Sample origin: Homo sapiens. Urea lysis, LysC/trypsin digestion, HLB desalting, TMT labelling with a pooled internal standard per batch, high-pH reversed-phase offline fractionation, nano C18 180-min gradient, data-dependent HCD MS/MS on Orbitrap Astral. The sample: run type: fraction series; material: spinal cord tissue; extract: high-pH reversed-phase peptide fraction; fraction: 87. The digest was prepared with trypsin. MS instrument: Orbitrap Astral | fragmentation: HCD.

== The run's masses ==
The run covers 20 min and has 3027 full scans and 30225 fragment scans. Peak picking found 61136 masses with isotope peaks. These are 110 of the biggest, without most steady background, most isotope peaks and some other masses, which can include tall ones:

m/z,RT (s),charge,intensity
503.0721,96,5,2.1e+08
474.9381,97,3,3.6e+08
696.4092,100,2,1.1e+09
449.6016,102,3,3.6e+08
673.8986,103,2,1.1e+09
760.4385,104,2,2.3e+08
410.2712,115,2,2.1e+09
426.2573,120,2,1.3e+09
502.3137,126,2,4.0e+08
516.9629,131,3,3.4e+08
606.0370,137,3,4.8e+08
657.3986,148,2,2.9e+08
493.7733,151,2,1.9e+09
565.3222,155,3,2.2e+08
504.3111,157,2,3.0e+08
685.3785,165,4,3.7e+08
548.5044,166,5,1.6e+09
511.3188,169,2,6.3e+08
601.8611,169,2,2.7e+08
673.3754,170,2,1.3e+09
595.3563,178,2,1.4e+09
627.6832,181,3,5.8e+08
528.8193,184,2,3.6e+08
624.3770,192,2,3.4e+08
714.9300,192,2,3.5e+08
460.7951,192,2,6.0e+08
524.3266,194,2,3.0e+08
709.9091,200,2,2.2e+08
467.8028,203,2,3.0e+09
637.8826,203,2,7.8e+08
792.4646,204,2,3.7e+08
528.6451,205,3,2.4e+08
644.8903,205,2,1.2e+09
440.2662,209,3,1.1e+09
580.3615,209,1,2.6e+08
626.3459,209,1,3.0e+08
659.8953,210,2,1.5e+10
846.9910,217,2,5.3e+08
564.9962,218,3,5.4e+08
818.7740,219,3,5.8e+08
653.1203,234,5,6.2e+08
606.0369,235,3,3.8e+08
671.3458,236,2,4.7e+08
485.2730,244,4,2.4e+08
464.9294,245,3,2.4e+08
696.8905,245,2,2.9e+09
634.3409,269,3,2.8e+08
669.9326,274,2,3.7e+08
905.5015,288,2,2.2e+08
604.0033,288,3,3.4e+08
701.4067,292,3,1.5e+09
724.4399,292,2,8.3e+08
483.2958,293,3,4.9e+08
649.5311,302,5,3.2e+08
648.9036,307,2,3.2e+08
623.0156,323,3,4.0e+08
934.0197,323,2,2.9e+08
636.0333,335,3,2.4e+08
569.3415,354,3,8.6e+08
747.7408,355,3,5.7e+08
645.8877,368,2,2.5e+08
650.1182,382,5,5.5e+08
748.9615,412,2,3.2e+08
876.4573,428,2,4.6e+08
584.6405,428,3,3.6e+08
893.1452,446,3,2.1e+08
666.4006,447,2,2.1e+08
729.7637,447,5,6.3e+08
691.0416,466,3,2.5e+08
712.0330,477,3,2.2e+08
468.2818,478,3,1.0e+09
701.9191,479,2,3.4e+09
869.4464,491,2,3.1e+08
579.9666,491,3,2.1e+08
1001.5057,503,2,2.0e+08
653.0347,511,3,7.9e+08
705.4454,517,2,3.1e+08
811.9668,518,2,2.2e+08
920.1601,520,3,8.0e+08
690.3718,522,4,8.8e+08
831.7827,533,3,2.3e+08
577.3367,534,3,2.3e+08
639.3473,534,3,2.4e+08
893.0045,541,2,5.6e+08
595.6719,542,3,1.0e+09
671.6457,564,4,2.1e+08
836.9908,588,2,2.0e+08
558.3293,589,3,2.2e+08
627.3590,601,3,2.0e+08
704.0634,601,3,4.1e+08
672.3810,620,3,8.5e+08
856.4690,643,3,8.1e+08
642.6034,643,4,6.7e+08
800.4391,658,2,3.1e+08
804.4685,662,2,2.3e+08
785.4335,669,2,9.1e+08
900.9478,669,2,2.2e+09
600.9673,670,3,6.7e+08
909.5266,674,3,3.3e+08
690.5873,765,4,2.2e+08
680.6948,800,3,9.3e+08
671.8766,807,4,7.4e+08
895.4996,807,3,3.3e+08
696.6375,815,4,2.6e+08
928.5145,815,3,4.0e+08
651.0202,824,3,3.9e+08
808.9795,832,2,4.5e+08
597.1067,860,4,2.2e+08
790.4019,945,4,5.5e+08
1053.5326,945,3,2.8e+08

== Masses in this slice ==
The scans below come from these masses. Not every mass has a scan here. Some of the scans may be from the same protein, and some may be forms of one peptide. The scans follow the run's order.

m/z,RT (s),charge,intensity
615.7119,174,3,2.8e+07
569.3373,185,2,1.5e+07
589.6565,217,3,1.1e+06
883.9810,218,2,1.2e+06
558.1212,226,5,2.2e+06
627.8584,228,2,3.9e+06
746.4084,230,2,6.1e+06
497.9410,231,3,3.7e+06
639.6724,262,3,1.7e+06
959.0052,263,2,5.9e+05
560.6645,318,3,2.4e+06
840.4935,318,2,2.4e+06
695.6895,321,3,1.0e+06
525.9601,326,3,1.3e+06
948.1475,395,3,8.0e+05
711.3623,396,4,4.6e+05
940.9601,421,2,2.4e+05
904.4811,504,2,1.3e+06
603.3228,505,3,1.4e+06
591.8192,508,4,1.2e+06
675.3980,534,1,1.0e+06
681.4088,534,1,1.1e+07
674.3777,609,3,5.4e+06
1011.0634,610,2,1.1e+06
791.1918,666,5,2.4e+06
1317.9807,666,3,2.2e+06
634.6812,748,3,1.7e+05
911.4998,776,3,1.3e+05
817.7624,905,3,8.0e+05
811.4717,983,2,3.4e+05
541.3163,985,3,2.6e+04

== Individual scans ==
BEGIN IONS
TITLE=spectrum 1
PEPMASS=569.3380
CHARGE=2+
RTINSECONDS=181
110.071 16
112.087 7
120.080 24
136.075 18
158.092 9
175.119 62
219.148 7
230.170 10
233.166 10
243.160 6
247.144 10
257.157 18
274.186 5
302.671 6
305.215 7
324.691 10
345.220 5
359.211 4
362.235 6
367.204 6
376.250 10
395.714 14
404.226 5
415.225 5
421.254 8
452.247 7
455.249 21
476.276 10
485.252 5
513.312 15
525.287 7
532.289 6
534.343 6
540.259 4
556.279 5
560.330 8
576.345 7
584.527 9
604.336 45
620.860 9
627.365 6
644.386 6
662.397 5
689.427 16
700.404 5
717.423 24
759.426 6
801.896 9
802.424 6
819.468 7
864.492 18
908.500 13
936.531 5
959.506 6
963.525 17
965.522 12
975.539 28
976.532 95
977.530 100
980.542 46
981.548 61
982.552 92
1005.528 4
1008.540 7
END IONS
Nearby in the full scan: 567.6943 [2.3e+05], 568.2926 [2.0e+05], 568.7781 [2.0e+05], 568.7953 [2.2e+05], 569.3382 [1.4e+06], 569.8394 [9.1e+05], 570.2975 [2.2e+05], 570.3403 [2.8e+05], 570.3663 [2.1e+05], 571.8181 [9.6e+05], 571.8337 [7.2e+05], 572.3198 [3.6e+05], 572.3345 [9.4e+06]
Candidate: [TMTpro]-GNQIFVR
Posterior probability: 99%
Protein: Myelin expression factor 2 (MYEF2, Q9P2K5)
Peak identities: 175.119 -> y1+, 274.186 -> y2+, 421.254 -> y3+, 534.343 -> y4+, 662.397 -> y5+, 362.235 -> b1+, 476.276 -> b2+, 604.336 -> b3+, 717.423 -> b4+, 864.492 -> b5+, 158.092 -> y1-NH3+, 257.157 -> y2-NH3+, 404.226 -> y3-NH3+, 759.426 -> y6-NH3+, 700.404 -> b4-NH3+, 576.345 -> a3+, 689.427 -> a4+, 560.330 -> precursor-H2O++, 112.087 -> imm(R-NH3), 120.080 -> imm(F), 305.215 -> whole tag

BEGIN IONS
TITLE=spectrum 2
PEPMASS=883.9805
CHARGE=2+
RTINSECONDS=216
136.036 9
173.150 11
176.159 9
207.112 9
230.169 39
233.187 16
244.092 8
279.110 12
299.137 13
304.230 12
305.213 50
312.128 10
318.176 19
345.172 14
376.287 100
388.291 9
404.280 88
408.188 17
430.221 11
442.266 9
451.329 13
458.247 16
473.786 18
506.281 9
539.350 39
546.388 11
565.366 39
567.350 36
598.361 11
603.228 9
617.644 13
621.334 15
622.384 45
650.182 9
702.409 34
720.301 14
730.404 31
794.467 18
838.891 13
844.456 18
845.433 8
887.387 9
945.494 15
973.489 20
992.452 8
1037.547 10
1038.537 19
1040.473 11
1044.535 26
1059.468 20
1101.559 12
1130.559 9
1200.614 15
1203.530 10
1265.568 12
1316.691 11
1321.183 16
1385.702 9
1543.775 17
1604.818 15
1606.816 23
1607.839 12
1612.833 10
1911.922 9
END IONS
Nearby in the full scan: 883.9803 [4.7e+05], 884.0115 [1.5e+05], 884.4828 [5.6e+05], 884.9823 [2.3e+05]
Candidate: [TMTpro]-VYYNEATGNK[TMTpro]
Posterior probability: 99%
Protein: Tubulin beta-2B chain (TUBB2B, Q9BVA1)
Peak identities: 451.329 -> y1+, 565.366 -> y2+, 622.384 -> y3+, 794.467 -> y5+, 1037.547 -> y7+, 1200.614 -> y8+, 404.280 -> b1+, 567.350 -> b2+, 730.404 -> b3+, 844.456 -> b4+, 973.489 -> b5+, 1044.535 -> b6+, 376.287 -> a1+, 539.350 -> a2+, 702.409 -> a3+, 945.494 -> a5+, 244.092 -> int. NE, 305.213 -> whole tag

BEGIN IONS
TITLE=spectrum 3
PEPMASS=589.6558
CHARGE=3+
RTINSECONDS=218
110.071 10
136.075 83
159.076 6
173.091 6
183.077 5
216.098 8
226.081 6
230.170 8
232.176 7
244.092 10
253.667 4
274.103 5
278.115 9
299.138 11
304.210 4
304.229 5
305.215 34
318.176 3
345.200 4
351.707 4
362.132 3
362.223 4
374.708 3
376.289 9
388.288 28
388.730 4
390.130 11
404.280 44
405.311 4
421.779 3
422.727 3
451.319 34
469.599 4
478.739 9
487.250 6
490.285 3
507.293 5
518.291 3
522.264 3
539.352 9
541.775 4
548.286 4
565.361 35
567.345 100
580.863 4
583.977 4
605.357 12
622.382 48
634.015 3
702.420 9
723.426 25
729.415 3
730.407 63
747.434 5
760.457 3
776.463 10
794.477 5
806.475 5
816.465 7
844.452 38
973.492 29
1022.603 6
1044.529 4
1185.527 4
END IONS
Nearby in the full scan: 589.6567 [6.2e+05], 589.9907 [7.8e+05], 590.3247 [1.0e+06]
Same neutral mass as scan 2, at another charge and at about the same time. Recurring here: scan 2's b2+, b3+, b4+, b5+, b6+, y1+, y2+ and y3+.
Candidate: [TMTpro]-VYYNEATGNK[TMTpro]
Posterior probability: 99%
Protein: Tubulin beta-2B chain (TUBB2B, Q9BVA1)
Peak identities: 451.319 -> y1+, 565.361 -> y2+, 622.382 -> y3+, 723.426 -> y4+, 362.223 -> y4++, 404.280 -> b1+, 567.345 -> b2+, 730.407 -> b3+, 844.452 -> b4+, 973.492 -> b5+, 1044.529 -> b6+, 605.357 -> y3-NH3+, 776.463 -> y5-H2O+, 388.730 -> y5-H2O++, 376.289 -> a1+, 539.352 -> a2+, 583.977 -> precursor-NH3+++, 159.076 -> int. TG, 173.091 -> int. AT, 216.098 -> int. NE-CO, 226.081 -> int. NE-H2O, 244.092 -> int. NE, 278.115 -> int. YN, 136.075 -> imm(Y), 305.215 -> whole tag

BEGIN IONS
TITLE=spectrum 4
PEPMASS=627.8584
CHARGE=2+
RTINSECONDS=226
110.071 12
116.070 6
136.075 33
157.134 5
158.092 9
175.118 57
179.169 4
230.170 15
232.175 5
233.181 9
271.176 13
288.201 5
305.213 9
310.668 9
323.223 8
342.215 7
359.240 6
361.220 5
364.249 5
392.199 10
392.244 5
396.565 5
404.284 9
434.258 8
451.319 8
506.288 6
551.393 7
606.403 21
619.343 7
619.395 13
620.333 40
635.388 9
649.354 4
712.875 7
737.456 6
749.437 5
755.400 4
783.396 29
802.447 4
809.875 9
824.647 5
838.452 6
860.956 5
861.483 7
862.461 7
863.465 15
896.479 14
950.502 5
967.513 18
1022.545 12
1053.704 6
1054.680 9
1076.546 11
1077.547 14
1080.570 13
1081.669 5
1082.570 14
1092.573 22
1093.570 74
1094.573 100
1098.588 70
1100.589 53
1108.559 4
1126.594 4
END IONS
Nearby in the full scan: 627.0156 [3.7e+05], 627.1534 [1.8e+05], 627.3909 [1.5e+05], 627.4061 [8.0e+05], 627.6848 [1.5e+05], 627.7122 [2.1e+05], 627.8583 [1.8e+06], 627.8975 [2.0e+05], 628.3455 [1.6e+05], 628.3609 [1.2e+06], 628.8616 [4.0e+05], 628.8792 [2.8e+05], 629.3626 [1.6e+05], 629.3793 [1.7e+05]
Candidate: [TMTpro]-SNNYLALR
Posterior probability: 99%
Protein: Thrombospondin type-1 domain-containing protein 4 (THSD4, Q6ZMP0)
Peak identities: 175.118 -> y1+, 288.201 -> y2+, 359.240 -> y3+, 635.388 -> y5+, 749.437 -> y6+, 863.465 -> y7+, 392.244 -> b1+, 506.288 -> b2+, 620.333 -> b3+, 783.396 -> b4+, 896.479 -> b5+, 967.513 -> b6+, 158.092 -> y1-NH3+, 271.176 -> y2-NH3+, 342.215 -> y3-NH3+, 950.502 -> b6-NH3+, 364.249 -> a1+, 755.400 -> a4+, 619.343 -> precursor-NH3++, 136.075 -> imm(Y), 305.213 -> whole tag

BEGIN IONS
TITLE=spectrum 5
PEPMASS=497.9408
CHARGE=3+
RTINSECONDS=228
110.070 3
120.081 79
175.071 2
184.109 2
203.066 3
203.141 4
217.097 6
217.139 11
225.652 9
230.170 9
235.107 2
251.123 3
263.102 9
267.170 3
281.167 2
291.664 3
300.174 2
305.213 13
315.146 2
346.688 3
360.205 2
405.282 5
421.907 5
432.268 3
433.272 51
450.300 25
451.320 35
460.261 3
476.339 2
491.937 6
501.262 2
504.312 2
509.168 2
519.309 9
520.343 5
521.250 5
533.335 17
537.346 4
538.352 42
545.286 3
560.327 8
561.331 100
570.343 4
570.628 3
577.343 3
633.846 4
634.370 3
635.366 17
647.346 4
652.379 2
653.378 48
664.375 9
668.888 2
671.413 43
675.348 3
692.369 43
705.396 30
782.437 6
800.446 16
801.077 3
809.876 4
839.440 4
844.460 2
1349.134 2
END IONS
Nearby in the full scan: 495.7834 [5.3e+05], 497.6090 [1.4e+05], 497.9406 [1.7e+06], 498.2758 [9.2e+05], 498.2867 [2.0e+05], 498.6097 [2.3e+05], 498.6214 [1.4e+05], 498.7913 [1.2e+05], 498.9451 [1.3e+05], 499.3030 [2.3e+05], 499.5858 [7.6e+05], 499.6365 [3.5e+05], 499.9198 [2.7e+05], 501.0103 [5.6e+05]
Candidate: [TMTpro]-QQMFDSK[TMTpro]
Posterior probability: 99%
Protein: Tubulin beta-2B chain (TUBB2B, Q9BVA1) (or a close relative)
Peak identities: 451.320 -> y1+, 538.352 -> y2+, 653.378 -> y3+, 800.446 -> y4+, 433.272 -> b1+, 561.331 -> b2+, 692.369 -> b3+, 839.440 -> b4+, 520.343 -> y2-H2O+, 635.366 -> y3-H2O+, 782.437 -> y4-H2O+, 675.348 -> b3-NH3+, 405.282 -> a1+, 533.335 -> a2+, 664.375 -> a3+, 491.937 -> precursor-H2O+++, 175.071 -> int. DS-CO, 203.066 -> int. DS, 235.107 -> int. FD-CO, 263.102 -> int. FD, 120.081 -> imm(F), 305.213 -> whole tag

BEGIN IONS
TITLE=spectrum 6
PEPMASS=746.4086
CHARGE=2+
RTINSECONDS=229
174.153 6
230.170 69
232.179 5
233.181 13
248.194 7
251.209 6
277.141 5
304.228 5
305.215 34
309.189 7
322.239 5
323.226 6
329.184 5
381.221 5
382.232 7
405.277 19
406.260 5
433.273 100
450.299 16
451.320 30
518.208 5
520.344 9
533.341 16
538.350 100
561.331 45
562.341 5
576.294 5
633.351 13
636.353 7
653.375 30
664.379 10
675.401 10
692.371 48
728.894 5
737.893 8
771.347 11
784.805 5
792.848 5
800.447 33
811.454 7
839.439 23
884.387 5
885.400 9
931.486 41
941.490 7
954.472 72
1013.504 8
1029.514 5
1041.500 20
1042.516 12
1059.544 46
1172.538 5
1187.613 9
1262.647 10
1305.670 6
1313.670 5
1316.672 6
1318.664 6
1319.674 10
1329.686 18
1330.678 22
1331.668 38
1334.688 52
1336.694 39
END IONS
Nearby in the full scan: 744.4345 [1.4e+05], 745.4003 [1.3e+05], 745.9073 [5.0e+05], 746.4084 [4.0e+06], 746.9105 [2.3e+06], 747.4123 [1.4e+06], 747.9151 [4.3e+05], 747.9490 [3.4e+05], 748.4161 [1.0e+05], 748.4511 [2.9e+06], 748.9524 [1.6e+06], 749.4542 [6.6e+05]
Same neutral mass as scan 5, in a different charge state and at about the same time. Shared peaks include that scan's b1+, b2+, b3+, b4+, y1+, y2+, y3+ and y4+.
Candidate: [TMTpro]-QQMFDSK[TMTpro]
Posterior probability: 99%
Protein: Tubulin beta-2B chain (TUBB2B, Q9BVA1) (or a close relative)
Peak identities: 451.320 -> y1+, 538.350 -> y2+, 653.375 -> y3+, 800.447 -> y4+, 931.486 -> y5+, 1059.544 -> y6+, 433.273 -> b1+, 561.331 -> b2+, 692.371 -> b3+, 839.439 -> b4+, 954.472 -> b5+, 1041.500 -> b6+, 520.344 -> y2-H2O+, 636.353 -> y3-NH3+, 1042.516 -> y6-NH3+, 405.277 -> a1+, 533.341 -> a2+, 664.379 -> a3+, 1013.504 -> a6+, 737.893 -> precursor-NH3++, 305.215 -> whole tag

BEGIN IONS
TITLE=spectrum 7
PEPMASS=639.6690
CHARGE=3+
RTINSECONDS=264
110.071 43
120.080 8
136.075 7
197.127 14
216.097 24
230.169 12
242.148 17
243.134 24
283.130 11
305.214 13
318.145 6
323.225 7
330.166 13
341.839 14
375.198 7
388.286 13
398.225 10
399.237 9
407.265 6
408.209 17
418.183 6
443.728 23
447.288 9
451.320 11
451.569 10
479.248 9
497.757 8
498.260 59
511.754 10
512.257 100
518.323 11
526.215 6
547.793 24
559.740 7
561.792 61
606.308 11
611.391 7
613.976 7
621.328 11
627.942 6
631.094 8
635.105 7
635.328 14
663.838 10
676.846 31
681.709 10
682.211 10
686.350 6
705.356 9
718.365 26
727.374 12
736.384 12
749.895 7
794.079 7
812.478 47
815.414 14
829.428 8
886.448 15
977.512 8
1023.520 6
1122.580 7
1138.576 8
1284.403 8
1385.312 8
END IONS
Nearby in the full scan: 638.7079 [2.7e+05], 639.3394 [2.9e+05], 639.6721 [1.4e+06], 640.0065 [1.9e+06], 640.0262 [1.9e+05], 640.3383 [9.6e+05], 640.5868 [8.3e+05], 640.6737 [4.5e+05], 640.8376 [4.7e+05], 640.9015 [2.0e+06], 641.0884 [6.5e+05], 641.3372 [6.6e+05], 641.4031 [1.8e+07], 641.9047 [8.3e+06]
Candidate: [TMTpro]-AAAHC[Carbamidomethyl]AHVFTTVSQI
Posterior probability: 99%
Protein: Glycogen [starch] synthase, muscle (GYS1, P13807)
Peak identities: 447.288 -> b2+, 518.323 -> b3+, 815.414 -> b5+, 408.209 -> b5++, 886.448 -> b6+, 443.728 -> b6++, 1023.520 -> b7+, 512.257 -> b7++, 1122.580 -> b8+, 561.792 -> b8++, 635.328 -> b9++, 736.384 -> b11++, 829.428 -> b13++, 242.148 -> y2-H2O+, 243.134 -> y2-NH3+, 330.166 -> y3-NH3+, 676.846 -> b10-H2O++, 727.374 -> b11-H2O++, 216.097 -> int. SQ, 110.071 -> imm(H), 120.080 -> imm(F), 305.214 -> whole tag

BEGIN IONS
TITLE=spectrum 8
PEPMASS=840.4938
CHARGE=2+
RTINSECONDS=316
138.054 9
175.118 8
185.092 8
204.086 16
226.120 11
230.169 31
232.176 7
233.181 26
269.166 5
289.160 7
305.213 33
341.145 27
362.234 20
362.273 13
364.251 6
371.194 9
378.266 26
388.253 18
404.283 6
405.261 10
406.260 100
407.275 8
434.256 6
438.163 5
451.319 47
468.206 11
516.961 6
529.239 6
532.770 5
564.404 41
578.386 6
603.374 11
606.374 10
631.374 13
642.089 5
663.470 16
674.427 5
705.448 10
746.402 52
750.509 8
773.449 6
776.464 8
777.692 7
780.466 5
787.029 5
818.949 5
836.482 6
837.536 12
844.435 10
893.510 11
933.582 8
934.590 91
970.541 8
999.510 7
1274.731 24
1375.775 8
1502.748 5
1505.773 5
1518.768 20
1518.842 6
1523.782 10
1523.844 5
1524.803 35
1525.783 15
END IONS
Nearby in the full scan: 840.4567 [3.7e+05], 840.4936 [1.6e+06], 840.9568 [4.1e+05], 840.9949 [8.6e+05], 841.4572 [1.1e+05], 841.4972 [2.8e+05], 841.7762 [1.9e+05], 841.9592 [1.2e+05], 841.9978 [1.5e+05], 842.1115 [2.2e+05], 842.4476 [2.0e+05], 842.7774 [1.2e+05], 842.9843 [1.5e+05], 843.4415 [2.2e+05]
Candidate: [TMTpro]-TPQDPSSVLK[TMTpro]
Posterior probability: 99%
Protein: Guanine nucleotide-binding protein-like 1 (GNL1, P36915)
Peak identities: 451.319 -> y1+, 564.404 -> y2+, 663.470 -> y3+, 750.509 -> y4+, 837.536 -> y5+, 934.590 -> y6+, 1274.731 -> y9+, 406.260 -> b1+, 631.374 -> b3+, 746.402 -> b4+, 999.510 -> b7-H2O+, 378.266 -> a1+, 603.374 -> a3+, 185.092 -> int. PS, 226.120 -> int. PQ, 341.145 -> int. PQD, 371.194 -> int. PSSV, 305.213 -> whole tag

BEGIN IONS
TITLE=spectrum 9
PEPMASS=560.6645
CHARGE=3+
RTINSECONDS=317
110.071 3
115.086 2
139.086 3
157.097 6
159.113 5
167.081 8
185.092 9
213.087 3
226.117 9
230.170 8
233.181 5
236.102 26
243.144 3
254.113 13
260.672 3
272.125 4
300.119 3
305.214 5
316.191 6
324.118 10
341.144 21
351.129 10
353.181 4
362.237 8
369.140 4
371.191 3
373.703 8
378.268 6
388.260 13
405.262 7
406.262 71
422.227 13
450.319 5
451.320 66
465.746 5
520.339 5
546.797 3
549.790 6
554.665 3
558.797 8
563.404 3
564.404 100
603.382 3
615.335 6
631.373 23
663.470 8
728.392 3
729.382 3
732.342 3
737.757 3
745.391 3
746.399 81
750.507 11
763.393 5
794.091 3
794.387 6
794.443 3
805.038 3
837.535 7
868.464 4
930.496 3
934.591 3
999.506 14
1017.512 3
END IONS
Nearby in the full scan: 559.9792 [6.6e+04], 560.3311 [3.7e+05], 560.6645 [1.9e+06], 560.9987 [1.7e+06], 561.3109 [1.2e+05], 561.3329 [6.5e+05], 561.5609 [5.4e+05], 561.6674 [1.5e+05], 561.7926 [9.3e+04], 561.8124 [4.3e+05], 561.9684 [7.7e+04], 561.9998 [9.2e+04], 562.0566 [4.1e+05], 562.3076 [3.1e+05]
The same neutral mass as scan 8, at another charge and at about the same time. Shared peaks include scan 8's b3+, b4+, y1+, y2+, y3+, y4+, y5+ and y6+.
Candidate: [TMTpro]-TPQDPSSVLK[TMTpro]
Posterior probability: 99%
Protein: Guanine nucleotide-binding protein-like 1 (GNL1, P36915)
Peak identities: 451.320 -> y1+, 564.404 -> y2+, 663.470 -> y3+, 750.507 -> y4+, 837.535 -> y5+, 934.591 -> y6+, 406.262 -> b1+, 631.373 -> b3+, 746.399 -> b4+, 1017.512 -> b7+, 728.392 -> b4-H2O+, 999.506 -> b7-H2O+, 378.268 -> a1+, 603.382 -> a3+, 554.665 -> precursor-H2O+++, 157.097 -> int. PS-CO, 167.081 -> int. PS-H2O, 185.092 -> int. PS, 213.087 -> int. DP, 226.117 -> int. PQ, 254.113 -> int. PSS-H2O, 272.125 -> int. PSS, 300.119 -> int. DPS, 341.144 -> int. PQD, 371.191 -> int. PSSV, 305.214 -> whole tag

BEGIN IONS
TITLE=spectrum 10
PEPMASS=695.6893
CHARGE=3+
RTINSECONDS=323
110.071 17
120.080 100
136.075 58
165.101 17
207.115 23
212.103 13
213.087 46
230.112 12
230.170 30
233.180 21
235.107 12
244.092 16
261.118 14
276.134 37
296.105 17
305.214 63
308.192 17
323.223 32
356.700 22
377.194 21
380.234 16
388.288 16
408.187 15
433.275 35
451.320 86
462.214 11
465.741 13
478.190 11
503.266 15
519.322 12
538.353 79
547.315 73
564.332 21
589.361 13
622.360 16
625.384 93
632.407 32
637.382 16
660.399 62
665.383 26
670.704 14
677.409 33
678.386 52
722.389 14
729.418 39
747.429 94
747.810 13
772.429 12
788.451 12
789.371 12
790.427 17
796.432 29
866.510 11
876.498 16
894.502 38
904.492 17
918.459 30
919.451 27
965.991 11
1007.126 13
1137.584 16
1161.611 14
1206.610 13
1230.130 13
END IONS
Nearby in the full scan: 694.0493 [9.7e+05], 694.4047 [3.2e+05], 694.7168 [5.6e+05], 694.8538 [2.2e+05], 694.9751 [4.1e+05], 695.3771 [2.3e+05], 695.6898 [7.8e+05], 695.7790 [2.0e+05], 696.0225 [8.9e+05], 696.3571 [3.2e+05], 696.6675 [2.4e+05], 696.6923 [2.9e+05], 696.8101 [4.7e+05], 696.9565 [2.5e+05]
Candidate: [TMTpro]-QNLSFQDC[Carbamidomethyl]YSSK[TMTpro]
Posterior probability: 99%
Protein: Enoyl-CoA hydratase, mitochondrial (ECHS1, P30084)
Peak identities: 451.320 -> y1+, 538.353 -> y2+, 625.384 -> y3+, 788.451 -> y4+, 433.275 -> b1+, 547.315 -> b2+, 660.399 -> b3+, 747.429 -> b4+, 894.502 -> b5+, 1137.584 -> b7+, 465.741 -> y5-H2O++, 729.418 -> b4-H2O+, 876.498 -> b5-H2O+, 519.322 -> a2+, 632.407 -> a3+, 866.510 -> a5+, 207.115 -> int. SF-CO, 235.107 -> int. SF, 244.092 -> int. QD, 276.134 -> int. FQ, 478.190 -> int. SFQD, 120.080 -> imm(F), 136.075 -> imm(Y), 305.214 -> whole tag

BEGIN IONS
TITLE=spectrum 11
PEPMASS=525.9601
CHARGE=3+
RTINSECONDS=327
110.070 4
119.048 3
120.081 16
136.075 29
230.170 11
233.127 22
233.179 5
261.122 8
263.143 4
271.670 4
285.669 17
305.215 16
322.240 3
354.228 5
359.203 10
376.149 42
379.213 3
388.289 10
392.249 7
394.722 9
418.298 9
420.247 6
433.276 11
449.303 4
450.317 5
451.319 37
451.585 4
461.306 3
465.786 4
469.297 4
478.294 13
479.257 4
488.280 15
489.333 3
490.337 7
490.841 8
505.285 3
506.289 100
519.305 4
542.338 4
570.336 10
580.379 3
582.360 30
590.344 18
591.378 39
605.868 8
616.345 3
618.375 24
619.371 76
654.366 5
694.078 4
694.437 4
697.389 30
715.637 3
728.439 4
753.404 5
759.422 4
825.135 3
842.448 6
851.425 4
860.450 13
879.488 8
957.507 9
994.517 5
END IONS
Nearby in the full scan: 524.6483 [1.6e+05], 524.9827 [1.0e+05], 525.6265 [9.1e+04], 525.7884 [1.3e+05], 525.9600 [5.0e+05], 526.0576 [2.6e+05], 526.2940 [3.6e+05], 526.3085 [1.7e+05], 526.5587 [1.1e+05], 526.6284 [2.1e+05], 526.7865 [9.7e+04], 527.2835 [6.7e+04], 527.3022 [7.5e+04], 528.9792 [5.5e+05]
Candidate: [TMTpro]-SNIPYDMK[TMTpro]
Posterior probability: 99%
Protein: Myelin expression factor 2 (MYEF2, Q9P2K5)
Peak identities: 451.319 -> y1+, 582.360 -> y2+, 697.389 -> y3+, 860.450 -> y4+, 957.507 -> y5+, 479.257 -> y5++, 392.249 -> b1+, 506.289 -> b2+, 619.371 -> b3+, 879.488 -> b5+, 994.517 -> b6+, 842.448 -> y4-H2O+, 488.280 -> b2-H2O+, 478.294 -> a2+, 591.378 -> a3+, 233.127 -> int. PY-CO, 261.122 -> int. PY, 376.149 -> int. PYD, 136.075 -> imm(Y), 305.215 -> whole tag

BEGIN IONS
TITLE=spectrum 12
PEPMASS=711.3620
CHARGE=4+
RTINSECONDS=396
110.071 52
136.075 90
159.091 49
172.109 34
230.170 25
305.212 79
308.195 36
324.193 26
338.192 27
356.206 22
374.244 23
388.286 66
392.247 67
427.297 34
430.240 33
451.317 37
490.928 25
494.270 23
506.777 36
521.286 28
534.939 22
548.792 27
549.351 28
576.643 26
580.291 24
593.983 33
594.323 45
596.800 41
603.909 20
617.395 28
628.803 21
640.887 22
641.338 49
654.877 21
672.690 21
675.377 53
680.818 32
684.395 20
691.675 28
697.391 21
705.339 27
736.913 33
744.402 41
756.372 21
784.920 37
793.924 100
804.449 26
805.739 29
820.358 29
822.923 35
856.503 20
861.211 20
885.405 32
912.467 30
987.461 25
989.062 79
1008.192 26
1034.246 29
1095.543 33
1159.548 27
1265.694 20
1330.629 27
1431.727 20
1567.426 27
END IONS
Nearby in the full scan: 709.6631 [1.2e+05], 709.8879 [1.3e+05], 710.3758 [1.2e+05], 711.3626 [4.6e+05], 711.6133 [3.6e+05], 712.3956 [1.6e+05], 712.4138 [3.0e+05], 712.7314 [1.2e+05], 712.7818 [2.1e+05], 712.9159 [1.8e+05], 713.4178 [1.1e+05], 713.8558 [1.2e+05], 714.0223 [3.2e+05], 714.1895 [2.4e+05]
Candidate: [TMTpro]-SPWSNK[TMTpro]YDPPLEDGAM[Oxidation]PSAR
Posterior probability: 90%
Protein: F-actin-capping protein subunit beta (CAPZB, P47756)
Peak identities: 430.240 -> y4+, 705.339 -> y7+, 820.358 -> y8+, 1159.548 -> y11+, 628.803 -> y12++, 392.247 -> b1+, 675.377 -> b3+, 654.877 -> b6++, 793.924 -> b8++, 641.338 -> y7-CH4SO+, 885.405 -> y9-CH4SO+, 1095.543 -> y11-CH4SO+, 596.800 -> y12-CH4SO++, 744.402 -> b4-H2O+, 784.920 -> b8-H2O++, 308.195 -> int. PPL, 136.075 -> imm(Y), 159.091 -> imm(W), 305.212 -> whole tag

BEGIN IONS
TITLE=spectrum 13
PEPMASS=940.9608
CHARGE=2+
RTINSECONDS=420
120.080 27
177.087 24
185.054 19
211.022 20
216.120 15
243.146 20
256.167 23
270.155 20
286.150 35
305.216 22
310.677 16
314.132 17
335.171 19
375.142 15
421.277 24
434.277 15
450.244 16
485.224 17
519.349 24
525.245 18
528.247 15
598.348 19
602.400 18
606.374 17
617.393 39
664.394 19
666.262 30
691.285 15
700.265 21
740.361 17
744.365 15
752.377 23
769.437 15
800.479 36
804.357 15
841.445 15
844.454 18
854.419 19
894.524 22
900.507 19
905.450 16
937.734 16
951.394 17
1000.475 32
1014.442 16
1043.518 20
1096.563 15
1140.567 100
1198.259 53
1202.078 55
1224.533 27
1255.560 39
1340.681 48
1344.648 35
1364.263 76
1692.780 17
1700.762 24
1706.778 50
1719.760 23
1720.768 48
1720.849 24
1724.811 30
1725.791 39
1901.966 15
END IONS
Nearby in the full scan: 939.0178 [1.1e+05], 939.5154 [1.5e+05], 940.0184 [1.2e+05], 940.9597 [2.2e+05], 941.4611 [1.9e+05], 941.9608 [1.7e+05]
Candidate: [TMTpro]-SSFDQMVSGTSFQR
Posterior probability: 90%
Protein: 2-oxoglutarate dehydrogenase-like, mitochondrial (OGDHL, Q9ULD0)
Peak identities: 450.244 -> y3+, 1140.567 -> y10+, 1255.560 -> y11+, 1000.475 -> b6+, 1344.648 -> b10+, 1706.778 -> b13+, 286.150 -> y2-NH3+, 598.348 -> a3+, 120.080 -> imm(F), 305.216 -> whole tag

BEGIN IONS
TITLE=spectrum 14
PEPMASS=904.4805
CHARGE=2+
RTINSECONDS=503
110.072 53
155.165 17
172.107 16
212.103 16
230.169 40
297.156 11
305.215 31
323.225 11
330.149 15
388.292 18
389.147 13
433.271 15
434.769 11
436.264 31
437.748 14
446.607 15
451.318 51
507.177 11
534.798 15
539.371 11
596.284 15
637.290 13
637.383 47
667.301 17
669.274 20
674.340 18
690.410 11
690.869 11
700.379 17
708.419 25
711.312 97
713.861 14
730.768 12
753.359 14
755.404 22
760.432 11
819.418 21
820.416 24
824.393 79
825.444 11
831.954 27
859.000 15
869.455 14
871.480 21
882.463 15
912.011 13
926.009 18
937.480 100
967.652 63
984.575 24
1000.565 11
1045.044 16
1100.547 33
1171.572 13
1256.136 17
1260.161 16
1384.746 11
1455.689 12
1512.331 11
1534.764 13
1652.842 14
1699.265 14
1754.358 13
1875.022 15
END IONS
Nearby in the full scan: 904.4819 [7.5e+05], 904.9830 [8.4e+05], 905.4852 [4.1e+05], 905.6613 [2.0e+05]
Candidate: [TMTpro]-MC[Carbamidomethyl]DIIYAGEK[TMTpro]
Posterior probability: 99%
Protein: Enoyl-CoA hydratase, mitochondrial (ECHS1, P30084)
Peak identities: 451.318 -> y1+, 637.383 -> y3+, 708.419 -> y4+, 871.480 -> y5+, 984.575 -> y6+, 596.284 -> b2+, 711.312 -> b3+, 824.393 -> b4+, 937.480 -> b5+, 1100.547 -> b6+, 1171.572 -> b7+, 690.410 -> y4-H2O+, 389.147 -> int. C[Carbamidomethyl]DI, 305.215 -> whole tag

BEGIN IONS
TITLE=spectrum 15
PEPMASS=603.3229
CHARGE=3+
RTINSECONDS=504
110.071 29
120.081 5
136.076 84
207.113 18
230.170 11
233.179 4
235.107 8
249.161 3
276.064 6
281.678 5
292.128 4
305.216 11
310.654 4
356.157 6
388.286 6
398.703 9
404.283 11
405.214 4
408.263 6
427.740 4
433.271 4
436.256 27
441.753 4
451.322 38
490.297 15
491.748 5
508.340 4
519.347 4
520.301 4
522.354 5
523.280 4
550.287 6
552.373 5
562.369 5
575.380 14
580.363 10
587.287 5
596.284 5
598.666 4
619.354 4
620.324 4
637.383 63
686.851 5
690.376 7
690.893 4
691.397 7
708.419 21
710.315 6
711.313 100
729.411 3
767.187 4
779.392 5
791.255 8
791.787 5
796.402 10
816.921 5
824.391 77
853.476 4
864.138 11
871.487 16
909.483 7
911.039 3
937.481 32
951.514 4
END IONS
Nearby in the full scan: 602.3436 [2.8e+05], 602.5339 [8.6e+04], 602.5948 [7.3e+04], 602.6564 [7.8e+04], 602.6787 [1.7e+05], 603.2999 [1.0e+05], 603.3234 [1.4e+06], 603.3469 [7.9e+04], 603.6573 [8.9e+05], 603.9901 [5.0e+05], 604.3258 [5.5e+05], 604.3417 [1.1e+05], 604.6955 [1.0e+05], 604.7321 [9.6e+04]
The same neutral mass as scan 14, at another charge and at about the same time. Shared peaks include scan 14's b2+, b3+, b4+, b5+, y1+, y3+, y4+ and y5+.
Candidate: [TMTpro]-MC[Carbamidomethyl]DIIYAGEK[TMTpro]
Posterior probability: 99%
Protein: Enoyl-CoA hydratase, mitochondrial (ECHS1, P30084)
Peak identities: 451.322 -> y1+, 580.363 -> y2+, 637.383 -> y3+, 708.419 -> y4+, 871.487 -> y5+, 686.851 -> y9++, 436.256 -> b1+, 596.284 -> b2+, 711.313 -> b3+, 824.391 -> b4+, 937.481 -> b5+, 281.678 -> y2-H2O++, 691.397 -> y4-NH3+, 853.476 -> y5-H2O+, 427.740 -> y5-NH3++, 408.263 -> a1+, 796.402 -> a4+, 909.483 -> a5+, 207.113 -> int. YA-CO, 235.107 -> int. YA, 276.064 -> int. C[Carbamidomethyl]D, 292.128 -> int. YAG, 405.214 -> int. IYAG, 136.076 -> imm(Y), 305.216 -> whole tag

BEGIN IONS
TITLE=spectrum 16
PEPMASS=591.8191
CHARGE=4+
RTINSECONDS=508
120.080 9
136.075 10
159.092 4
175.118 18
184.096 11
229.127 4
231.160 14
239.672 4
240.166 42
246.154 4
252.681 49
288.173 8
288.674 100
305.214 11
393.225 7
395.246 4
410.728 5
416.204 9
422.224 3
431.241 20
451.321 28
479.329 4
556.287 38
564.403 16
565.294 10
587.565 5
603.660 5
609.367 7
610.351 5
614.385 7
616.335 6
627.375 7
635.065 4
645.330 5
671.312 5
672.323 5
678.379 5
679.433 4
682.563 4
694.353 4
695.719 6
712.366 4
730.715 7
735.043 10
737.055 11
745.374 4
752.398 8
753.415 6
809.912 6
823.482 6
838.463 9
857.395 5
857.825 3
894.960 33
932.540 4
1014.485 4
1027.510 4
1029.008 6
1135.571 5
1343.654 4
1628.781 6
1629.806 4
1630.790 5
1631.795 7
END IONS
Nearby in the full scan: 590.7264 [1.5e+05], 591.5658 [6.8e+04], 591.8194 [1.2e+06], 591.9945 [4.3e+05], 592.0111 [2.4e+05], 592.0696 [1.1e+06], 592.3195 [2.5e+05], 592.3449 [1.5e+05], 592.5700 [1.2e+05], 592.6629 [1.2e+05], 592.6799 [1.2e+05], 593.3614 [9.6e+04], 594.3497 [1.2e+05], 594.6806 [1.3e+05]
Candidate: [TMTpro]-RN[Deamidated]GIDVDK[TMTpro]WDYFAR
Posterior probability: 99%
Protein: Deoxynucleoside triphosphate triphosphohydrolase SAMHD1 (SAMHD1, Q9Y3Z3)
Peak identities: 175.118 -> y1+, 246.154 -> y2+, 393.225 -> y3+, 556.287 -> y4+, 671.312 -> y5+, 857.395 -> y6+, 752.398 -> y9++, 809.912 -> y10++, 894.960 -> y12++, 231.160 -> b1++, 288.674 -> b2++, 431.241 -> b5++, 603.660 -> b10+++, 730.715 -> b13+++, 229.127 -> y2-NH3+, 694.353 -> y8-NH3++, 616.335 -> b3-NH3+, 838.463 -> b9-H2O++, 587.565 -> precursor-NH3++++, 120.080 -> imm(F), 136.075 -> imm(Y), 159.092 -> imm(W), 305.214 -> whole tag

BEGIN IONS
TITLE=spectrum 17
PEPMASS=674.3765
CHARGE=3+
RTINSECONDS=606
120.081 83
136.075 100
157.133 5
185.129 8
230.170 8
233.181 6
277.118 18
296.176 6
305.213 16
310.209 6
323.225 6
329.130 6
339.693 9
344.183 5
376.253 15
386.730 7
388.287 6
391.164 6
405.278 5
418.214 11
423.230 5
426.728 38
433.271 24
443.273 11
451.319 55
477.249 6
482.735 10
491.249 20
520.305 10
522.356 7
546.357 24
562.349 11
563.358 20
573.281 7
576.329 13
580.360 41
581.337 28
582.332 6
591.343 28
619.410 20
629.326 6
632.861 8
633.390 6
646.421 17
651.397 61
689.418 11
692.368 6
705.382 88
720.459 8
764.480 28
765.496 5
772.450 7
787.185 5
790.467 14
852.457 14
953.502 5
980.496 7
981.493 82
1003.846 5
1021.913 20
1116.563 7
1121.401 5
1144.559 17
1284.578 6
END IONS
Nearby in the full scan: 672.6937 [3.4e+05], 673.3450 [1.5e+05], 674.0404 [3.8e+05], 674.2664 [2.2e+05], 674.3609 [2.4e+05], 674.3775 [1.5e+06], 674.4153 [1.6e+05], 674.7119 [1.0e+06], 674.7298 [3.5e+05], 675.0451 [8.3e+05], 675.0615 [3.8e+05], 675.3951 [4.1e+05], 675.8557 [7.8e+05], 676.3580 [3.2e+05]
Candidate: [TMTpro]-ASGANFEYIIAEK[TMTpro]
Posterior probability: 99%
Protein: Enoyl-CoA hydratase, mitochondrial (ECHS1, P30084)
Peak identities: 451.319 -> y1+, 580.360 -> y2+, 651.397 -> y3+, 764.480 -> y4+, 376.253 -> b1+, 520.305 -> b3+, 591.343 -> b4+, 705.382 -> b5+, 852.457 -> b6+, 981.493 -> b7+, 1144.559 -> b8+, 562.349 -> y2-H2O+, 633.390 -> y3-H2O+, 576.329 -> y7-H2O++, 953.502 -> a7+, 1116.563 -> a8+, 157.133 -> int. IA-CO, 185.129 -> int. IA, 277.118 -> int. FE, 391.164 -> int. NFE, 120.081 -> imm(F), 136.075 -> imm(Y), 305.213 -> whole tag

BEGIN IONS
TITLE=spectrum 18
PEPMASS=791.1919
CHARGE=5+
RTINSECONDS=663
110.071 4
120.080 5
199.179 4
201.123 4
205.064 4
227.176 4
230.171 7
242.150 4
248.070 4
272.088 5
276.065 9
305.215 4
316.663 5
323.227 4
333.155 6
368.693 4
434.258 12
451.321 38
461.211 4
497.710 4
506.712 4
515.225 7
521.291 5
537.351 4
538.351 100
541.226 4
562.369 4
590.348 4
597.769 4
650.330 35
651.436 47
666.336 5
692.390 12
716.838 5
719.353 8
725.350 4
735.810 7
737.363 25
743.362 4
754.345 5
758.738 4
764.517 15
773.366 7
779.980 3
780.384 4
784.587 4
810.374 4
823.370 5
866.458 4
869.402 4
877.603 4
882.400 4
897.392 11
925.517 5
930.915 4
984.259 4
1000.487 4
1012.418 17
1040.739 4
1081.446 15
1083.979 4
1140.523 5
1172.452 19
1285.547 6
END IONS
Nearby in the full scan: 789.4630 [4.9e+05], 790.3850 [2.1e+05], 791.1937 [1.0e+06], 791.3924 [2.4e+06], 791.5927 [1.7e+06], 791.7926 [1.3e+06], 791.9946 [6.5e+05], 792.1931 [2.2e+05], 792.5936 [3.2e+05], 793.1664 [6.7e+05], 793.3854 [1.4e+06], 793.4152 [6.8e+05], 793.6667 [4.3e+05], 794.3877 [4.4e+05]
Candidate: [TMTpro]-ESESC[Carbamidomethyl]DC[Carbamidomethyl]LQGFQLTHSLGGGTGSGM[Oxidation]GTLLISK[TMTpro]
Posterior probability: 90%
Protein: Tubulin beta-2B chain (TUBB2B, Q9BVA1) (or a close relative)
Peak identities: 451.321 -> y1+, 538.351 -> y2+, 651.436 -> y3+, 764.517 -> y4+, 877.603 -> y5+, 692.390 -> y11++, 434.258 -> b1+, 521.291 -> b2+, 650.330 -> b3+, 737.363 -> b4+, 897.392 -> b5+, 1012.418 -> b6+, 1172.452 -> b7+, 1285.547 -> b8+, 719.353 -> b4-H2O+, 1083.979 -> b16-NH3++, 1140.523 -> b17-NH3++, 869.402 -> a5+, 199.179 -> int. LL-CO, 201.123 -> int. SL, 205.064 -> int. GM[Oxidation], 227.176 -> int. LL, 242.150 -> int. LQ, 248.070 -> int. SC[Carbamidomethyl], 276.065 -> int. C[Carbamidomethyl]D, 333.155 -> int. QGF, 461.211 -> int. QGFQ, 110.071 -> imm(H), 120.080 -> imm(F), 305.215 -> whole tag

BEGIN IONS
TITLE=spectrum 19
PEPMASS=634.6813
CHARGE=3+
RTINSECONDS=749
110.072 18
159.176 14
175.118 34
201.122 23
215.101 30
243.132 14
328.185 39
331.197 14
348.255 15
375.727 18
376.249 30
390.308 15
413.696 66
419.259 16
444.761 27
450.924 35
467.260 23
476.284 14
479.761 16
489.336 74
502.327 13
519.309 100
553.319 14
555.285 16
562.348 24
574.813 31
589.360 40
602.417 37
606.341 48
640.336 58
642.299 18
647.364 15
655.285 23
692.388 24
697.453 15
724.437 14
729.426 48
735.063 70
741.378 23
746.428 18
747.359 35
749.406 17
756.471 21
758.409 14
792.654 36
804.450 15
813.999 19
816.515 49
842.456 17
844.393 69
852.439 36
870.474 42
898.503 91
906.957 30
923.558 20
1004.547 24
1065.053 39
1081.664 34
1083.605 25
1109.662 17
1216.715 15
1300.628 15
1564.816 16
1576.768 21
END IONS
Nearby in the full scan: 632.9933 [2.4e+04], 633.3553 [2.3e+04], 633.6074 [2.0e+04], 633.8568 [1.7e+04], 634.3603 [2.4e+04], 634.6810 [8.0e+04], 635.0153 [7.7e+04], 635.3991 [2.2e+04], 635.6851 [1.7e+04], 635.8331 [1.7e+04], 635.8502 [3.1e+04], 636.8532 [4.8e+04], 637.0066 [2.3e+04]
Candidate: [TMTpro]-AILVDLEPGT[Dehydrated]MDSVR
Posterior probability: 35%
Also possible: [TMTpro]-AILVDLEPGTMDS[Dehydrated]VR (25%); [TMTpro]-AILVDLEPGTMD[Dehydrated]SVR (25%)
Protein: Tubulin beta-2B chain (TUBB2B, Q9BVA1) (or a close relative)
Peak identities (first sequence): 175.118 -> y1+, 844.393 -> y8+, 1300.628 -> y12+, 376.249 -> b1+, 489.336 -> b2+, 602.417 -> b3+, 816.515 -> b5+, 413.696 -> y8-H2O++, 642.299 -> y12-NH3++, 348.255 -> a1+, 328.185 -> int. LVD

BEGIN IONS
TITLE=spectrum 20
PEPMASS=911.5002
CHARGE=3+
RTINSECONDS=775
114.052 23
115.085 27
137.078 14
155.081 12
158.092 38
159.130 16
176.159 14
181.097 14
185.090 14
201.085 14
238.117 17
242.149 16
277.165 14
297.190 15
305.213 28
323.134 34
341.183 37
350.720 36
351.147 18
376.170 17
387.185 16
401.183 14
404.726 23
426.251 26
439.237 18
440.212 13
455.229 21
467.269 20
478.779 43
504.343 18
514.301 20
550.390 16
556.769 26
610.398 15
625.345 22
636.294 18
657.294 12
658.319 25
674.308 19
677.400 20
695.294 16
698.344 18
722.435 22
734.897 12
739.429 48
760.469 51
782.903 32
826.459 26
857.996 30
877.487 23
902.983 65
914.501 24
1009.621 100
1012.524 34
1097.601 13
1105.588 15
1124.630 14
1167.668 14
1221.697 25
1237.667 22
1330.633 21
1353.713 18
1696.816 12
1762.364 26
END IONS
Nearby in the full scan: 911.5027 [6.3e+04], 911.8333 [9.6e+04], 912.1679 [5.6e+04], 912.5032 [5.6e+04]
Candidate: [TMTpro]-ASYISSARLEQ[Deamidated]PDPGAVAAAAILR
Posterior probability: 50%
Protein: Triokinase/FMN cyclase (TKFC, Q3LXA3), if the peptide is right
Peak identities: 1009.621 -> y11+, 1124.630 -> y12+, 1221.697 -> y13+, 739.429 -> b4+, 826.459 -> b5+, 158.092 -> y1-NH3+, 305.213 -> whole tag

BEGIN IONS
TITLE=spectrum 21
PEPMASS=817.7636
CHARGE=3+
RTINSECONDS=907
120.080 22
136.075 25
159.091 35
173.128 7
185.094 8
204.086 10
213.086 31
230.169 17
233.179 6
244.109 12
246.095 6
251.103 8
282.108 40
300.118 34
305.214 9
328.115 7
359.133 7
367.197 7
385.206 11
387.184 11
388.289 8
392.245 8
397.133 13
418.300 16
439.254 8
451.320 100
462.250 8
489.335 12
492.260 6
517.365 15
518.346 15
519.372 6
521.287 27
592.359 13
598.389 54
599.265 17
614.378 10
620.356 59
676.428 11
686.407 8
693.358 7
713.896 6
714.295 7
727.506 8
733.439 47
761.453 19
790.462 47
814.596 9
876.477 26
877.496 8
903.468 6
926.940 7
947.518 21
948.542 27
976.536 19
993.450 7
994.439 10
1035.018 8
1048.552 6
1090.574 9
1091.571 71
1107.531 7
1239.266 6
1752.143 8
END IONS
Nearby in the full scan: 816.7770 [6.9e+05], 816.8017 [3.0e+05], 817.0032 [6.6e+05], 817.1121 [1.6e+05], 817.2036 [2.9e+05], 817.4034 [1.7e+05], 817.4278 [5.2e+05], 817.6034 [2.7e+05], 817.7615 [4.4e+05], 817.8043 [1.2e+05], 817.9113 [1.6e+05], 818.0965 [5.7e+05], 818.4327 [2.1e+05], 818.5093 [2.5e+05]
Candidate: [TMTpro]-SEVLGWDPDSLADYFK[TMTpro] picked at isotope +1
Posterior probability: 99%
Protein: Lymphocyte cytosolic protein 2 (LCP2, Q13094)
Peak identities: 451.320 -> y1+, 598.389 -> y2+, 761.453 -> y3+, 876.477 -> y4+, 947.518 -> y5+, 392.245 -> b1+, 521.287 -> b2+, 620.356 -> b3+, 733.439 -> b4+, 790.462 -> b5+, 976.536 -> b6+, 1091.571 -> b7+, 592.359 -> a3+, 948.542 -> a6+, 185.094 -> int. DP-CO, 213.086 -> int. DP, 244.109 -> int. GW, 282.108 -> int. PDS-H2O, 300.118 -> int. PDS, 328.115 -> int. DPD, 359.133 -> int. GWD, 387.184 -> int. DSLA, 599.265 -> int. PDSLAD, 120.080 -> imm(F), 136.075 -> imm(Y), 159.091 -> imm(W), 305.214 -> whole tag

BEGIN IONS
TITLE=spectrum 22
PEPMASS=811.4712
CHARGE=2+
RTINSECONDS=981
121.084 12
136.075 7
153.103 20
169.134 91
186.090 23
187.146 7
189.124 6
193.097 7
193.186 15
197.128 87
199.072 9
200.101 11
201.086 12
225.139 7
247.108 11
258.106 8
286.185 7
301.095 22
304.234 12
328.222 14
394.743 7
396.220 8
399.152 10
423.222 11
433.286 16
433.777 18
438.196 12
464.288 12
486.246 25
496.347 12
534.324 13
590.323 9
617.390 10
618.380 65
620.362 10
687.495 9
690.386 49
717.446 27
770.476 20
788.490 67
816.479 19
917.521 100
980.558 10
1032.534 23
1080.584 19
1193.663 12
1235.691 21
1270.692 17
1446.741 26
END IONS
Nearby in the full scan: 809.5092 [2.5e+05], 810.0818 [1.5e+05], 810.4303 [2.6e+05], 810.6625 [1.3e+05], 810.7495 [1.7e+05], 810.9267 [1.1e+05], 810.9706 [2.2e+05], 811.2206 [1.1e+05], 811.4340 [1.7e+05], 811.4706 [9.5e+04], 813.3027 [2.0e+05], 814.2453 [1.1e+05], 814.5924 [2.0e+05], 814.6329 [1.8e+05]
Candidate: [TMTpro]-ALEVAEYLTPVL
Posterior probability: 99%
Protein: Ubiquitin-like-conjugating enzyme ATG3 (ATG3, Q9NT62)
Peak identities: 328.222 -> y3+, 618.380 -> b3+, 717.446 -> b4+, 788.490 -> b5+, 917.521 -> b6+, 1080.584 -> b7+, 1193.663 -> b8+, 770.476 -> b5-H2O+, 136.075 -> imm(Y)

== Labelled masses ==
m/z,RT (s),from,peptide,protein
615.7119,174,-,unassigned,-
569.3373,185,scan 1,[TMTpro]-GNQIFVR,MYEF2
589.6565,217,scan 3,[TMTpro]-VYYNEATGNK[TMTpro],TUBB2B
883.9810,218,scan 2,[TMTpro]-VYYNEATGNK[TMTpro],TUBB2B
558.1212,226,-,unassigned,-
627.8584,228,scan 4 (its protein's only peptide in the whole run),[TMTpro]-SNNYLALR,THSD4 (rests on one peptide)
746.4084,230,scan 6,[TMTpro]-QQMFDSK[TMTpro],TUBB2B (or a close relative)
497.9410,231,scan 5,[TMTpro]-QQMFDSK[TMTpro],TUBB2B (or a close relative)
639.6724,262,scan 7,[TMTpro]-AAAHC[Carbamidomethyl]AHVFTTVSQI,GYS1
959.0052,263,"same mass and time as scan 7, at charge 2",[TMTpro]-AAAHC[Carbamidomethyl]AHVFTTVSQI,GYS1
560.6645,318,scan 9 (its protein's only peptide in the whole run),[TMTpro]-TPQDPSSVLK[TMTpro],GNL1 (rests on one peptide)
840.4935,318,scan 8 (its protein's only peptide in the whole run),[TMTpro]-TPQDPSSVLK[TMTpro],GNL1 (rests on one peptide)
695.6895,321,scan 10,[TMTpro]-QNLSFQDC[Carbamidomethyl]YSSK[TMTpro],ECHS1
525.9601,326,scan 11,[TMTpro]-SNIPYDMK[TMTpro],MYEF2
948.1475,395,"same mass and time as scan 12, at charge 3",[TMTpro]-SPWSNK[TMTpro]YDPPLEDGAM[Oxidation]PSAR,CAPZB
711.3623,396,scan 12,[TMTpro]-SPWSNK[TMTpro]YDPPLEDGAM[Oxidation]PSAR,CAPZB
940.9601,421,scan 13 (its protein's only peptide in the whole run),[TMTpro]-SSFDQMVSGTSFQR,OGDHL (rests on one peptide)
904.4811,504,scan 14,[TMTpro]-MC[Carbamidomethyl]DIIYAGEK[TMTpro],ECHS1
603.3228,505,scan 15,[TMTpro]-MC[Carbamidomethyl]DIIYAGEK[TMTpro],ECHS1
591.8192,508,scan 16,[TMTpro]-RN[Deamidated]GIDVDK[TMTpro]WDYFAR,SAMHD1
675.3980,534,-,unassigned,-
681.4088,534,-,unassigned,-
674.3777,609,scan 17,[TMTpro]-ASGANFEYIIAEK[TMTpro],ECHS1
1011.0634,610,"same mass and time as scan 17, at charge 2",[TMTpro]-ASGANFEYIIAEK[TMTpro],ECHS1
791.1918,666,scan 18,[TMTpro]-ESESC[Carbamidomethyl]DC[Carbamidomethyl]LQGFQLTHSLGGGTGSGM[Oxidation]GTLLISK[TMTpro],TUBB2B (or a close relative)
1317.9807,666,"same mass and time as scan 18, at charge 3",[TMTpro]-ESESC[Carbamidomethyl]DC[Carbamidomethyl]LQGFQLTHSLGGGTGSGM[Oxidation]GTLLISK[TMTpro],TUBB2B (or a close relative)
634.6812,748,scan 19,[TMTpro]-AILVDLEPGT[Dehydrated]MDSVR (site uncertain),TUBB2B (or a close relative)
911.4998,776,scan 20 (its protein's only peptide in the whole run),[TMTpro]-ASYISSARLEQ[Deamidated]PDPGAVAAAAILR (only a guess),"TKFC, if the peptide is right (rests on one peptide)"
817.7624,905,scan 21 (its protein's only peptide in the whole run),[TMTpro]-SEVLGWDPDSLADYFK[TMTpro] picked at isotope +1,LCP2 (rests on one peptide)
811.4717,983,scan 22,[TMTpro]-ALEVAEYLTPVL,ATG3
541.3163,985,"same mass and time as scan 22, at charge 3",[TMTpro]-ALEVAEYLTPVL,ATG3

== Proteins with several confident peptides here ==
- Scans 1 and 11: 2 peptides of Myelin expression factor 2 (MYEF2, Q9P2K5). These scans cover residues 105-112 and 522-528 of its 600 residues.
- Scans 2, 3, 5, 6, 18 and 19: 4 peptides of Tubulin beta-2B chain (TUBB2B, Q9BVA1). These scans cover residues 49-58, 63-77, 123-154 and 291-297 of its 445 residues. 3 of the peptides could also come from a close relative.
- Scans 10, 14, 15 and 17: 3 peptides of Enoyl-CoA hydratase, mitochondrial (ECHS1, P30084). These scans cover residues 28-40, 104-115 and 148-157 of its 290 residues.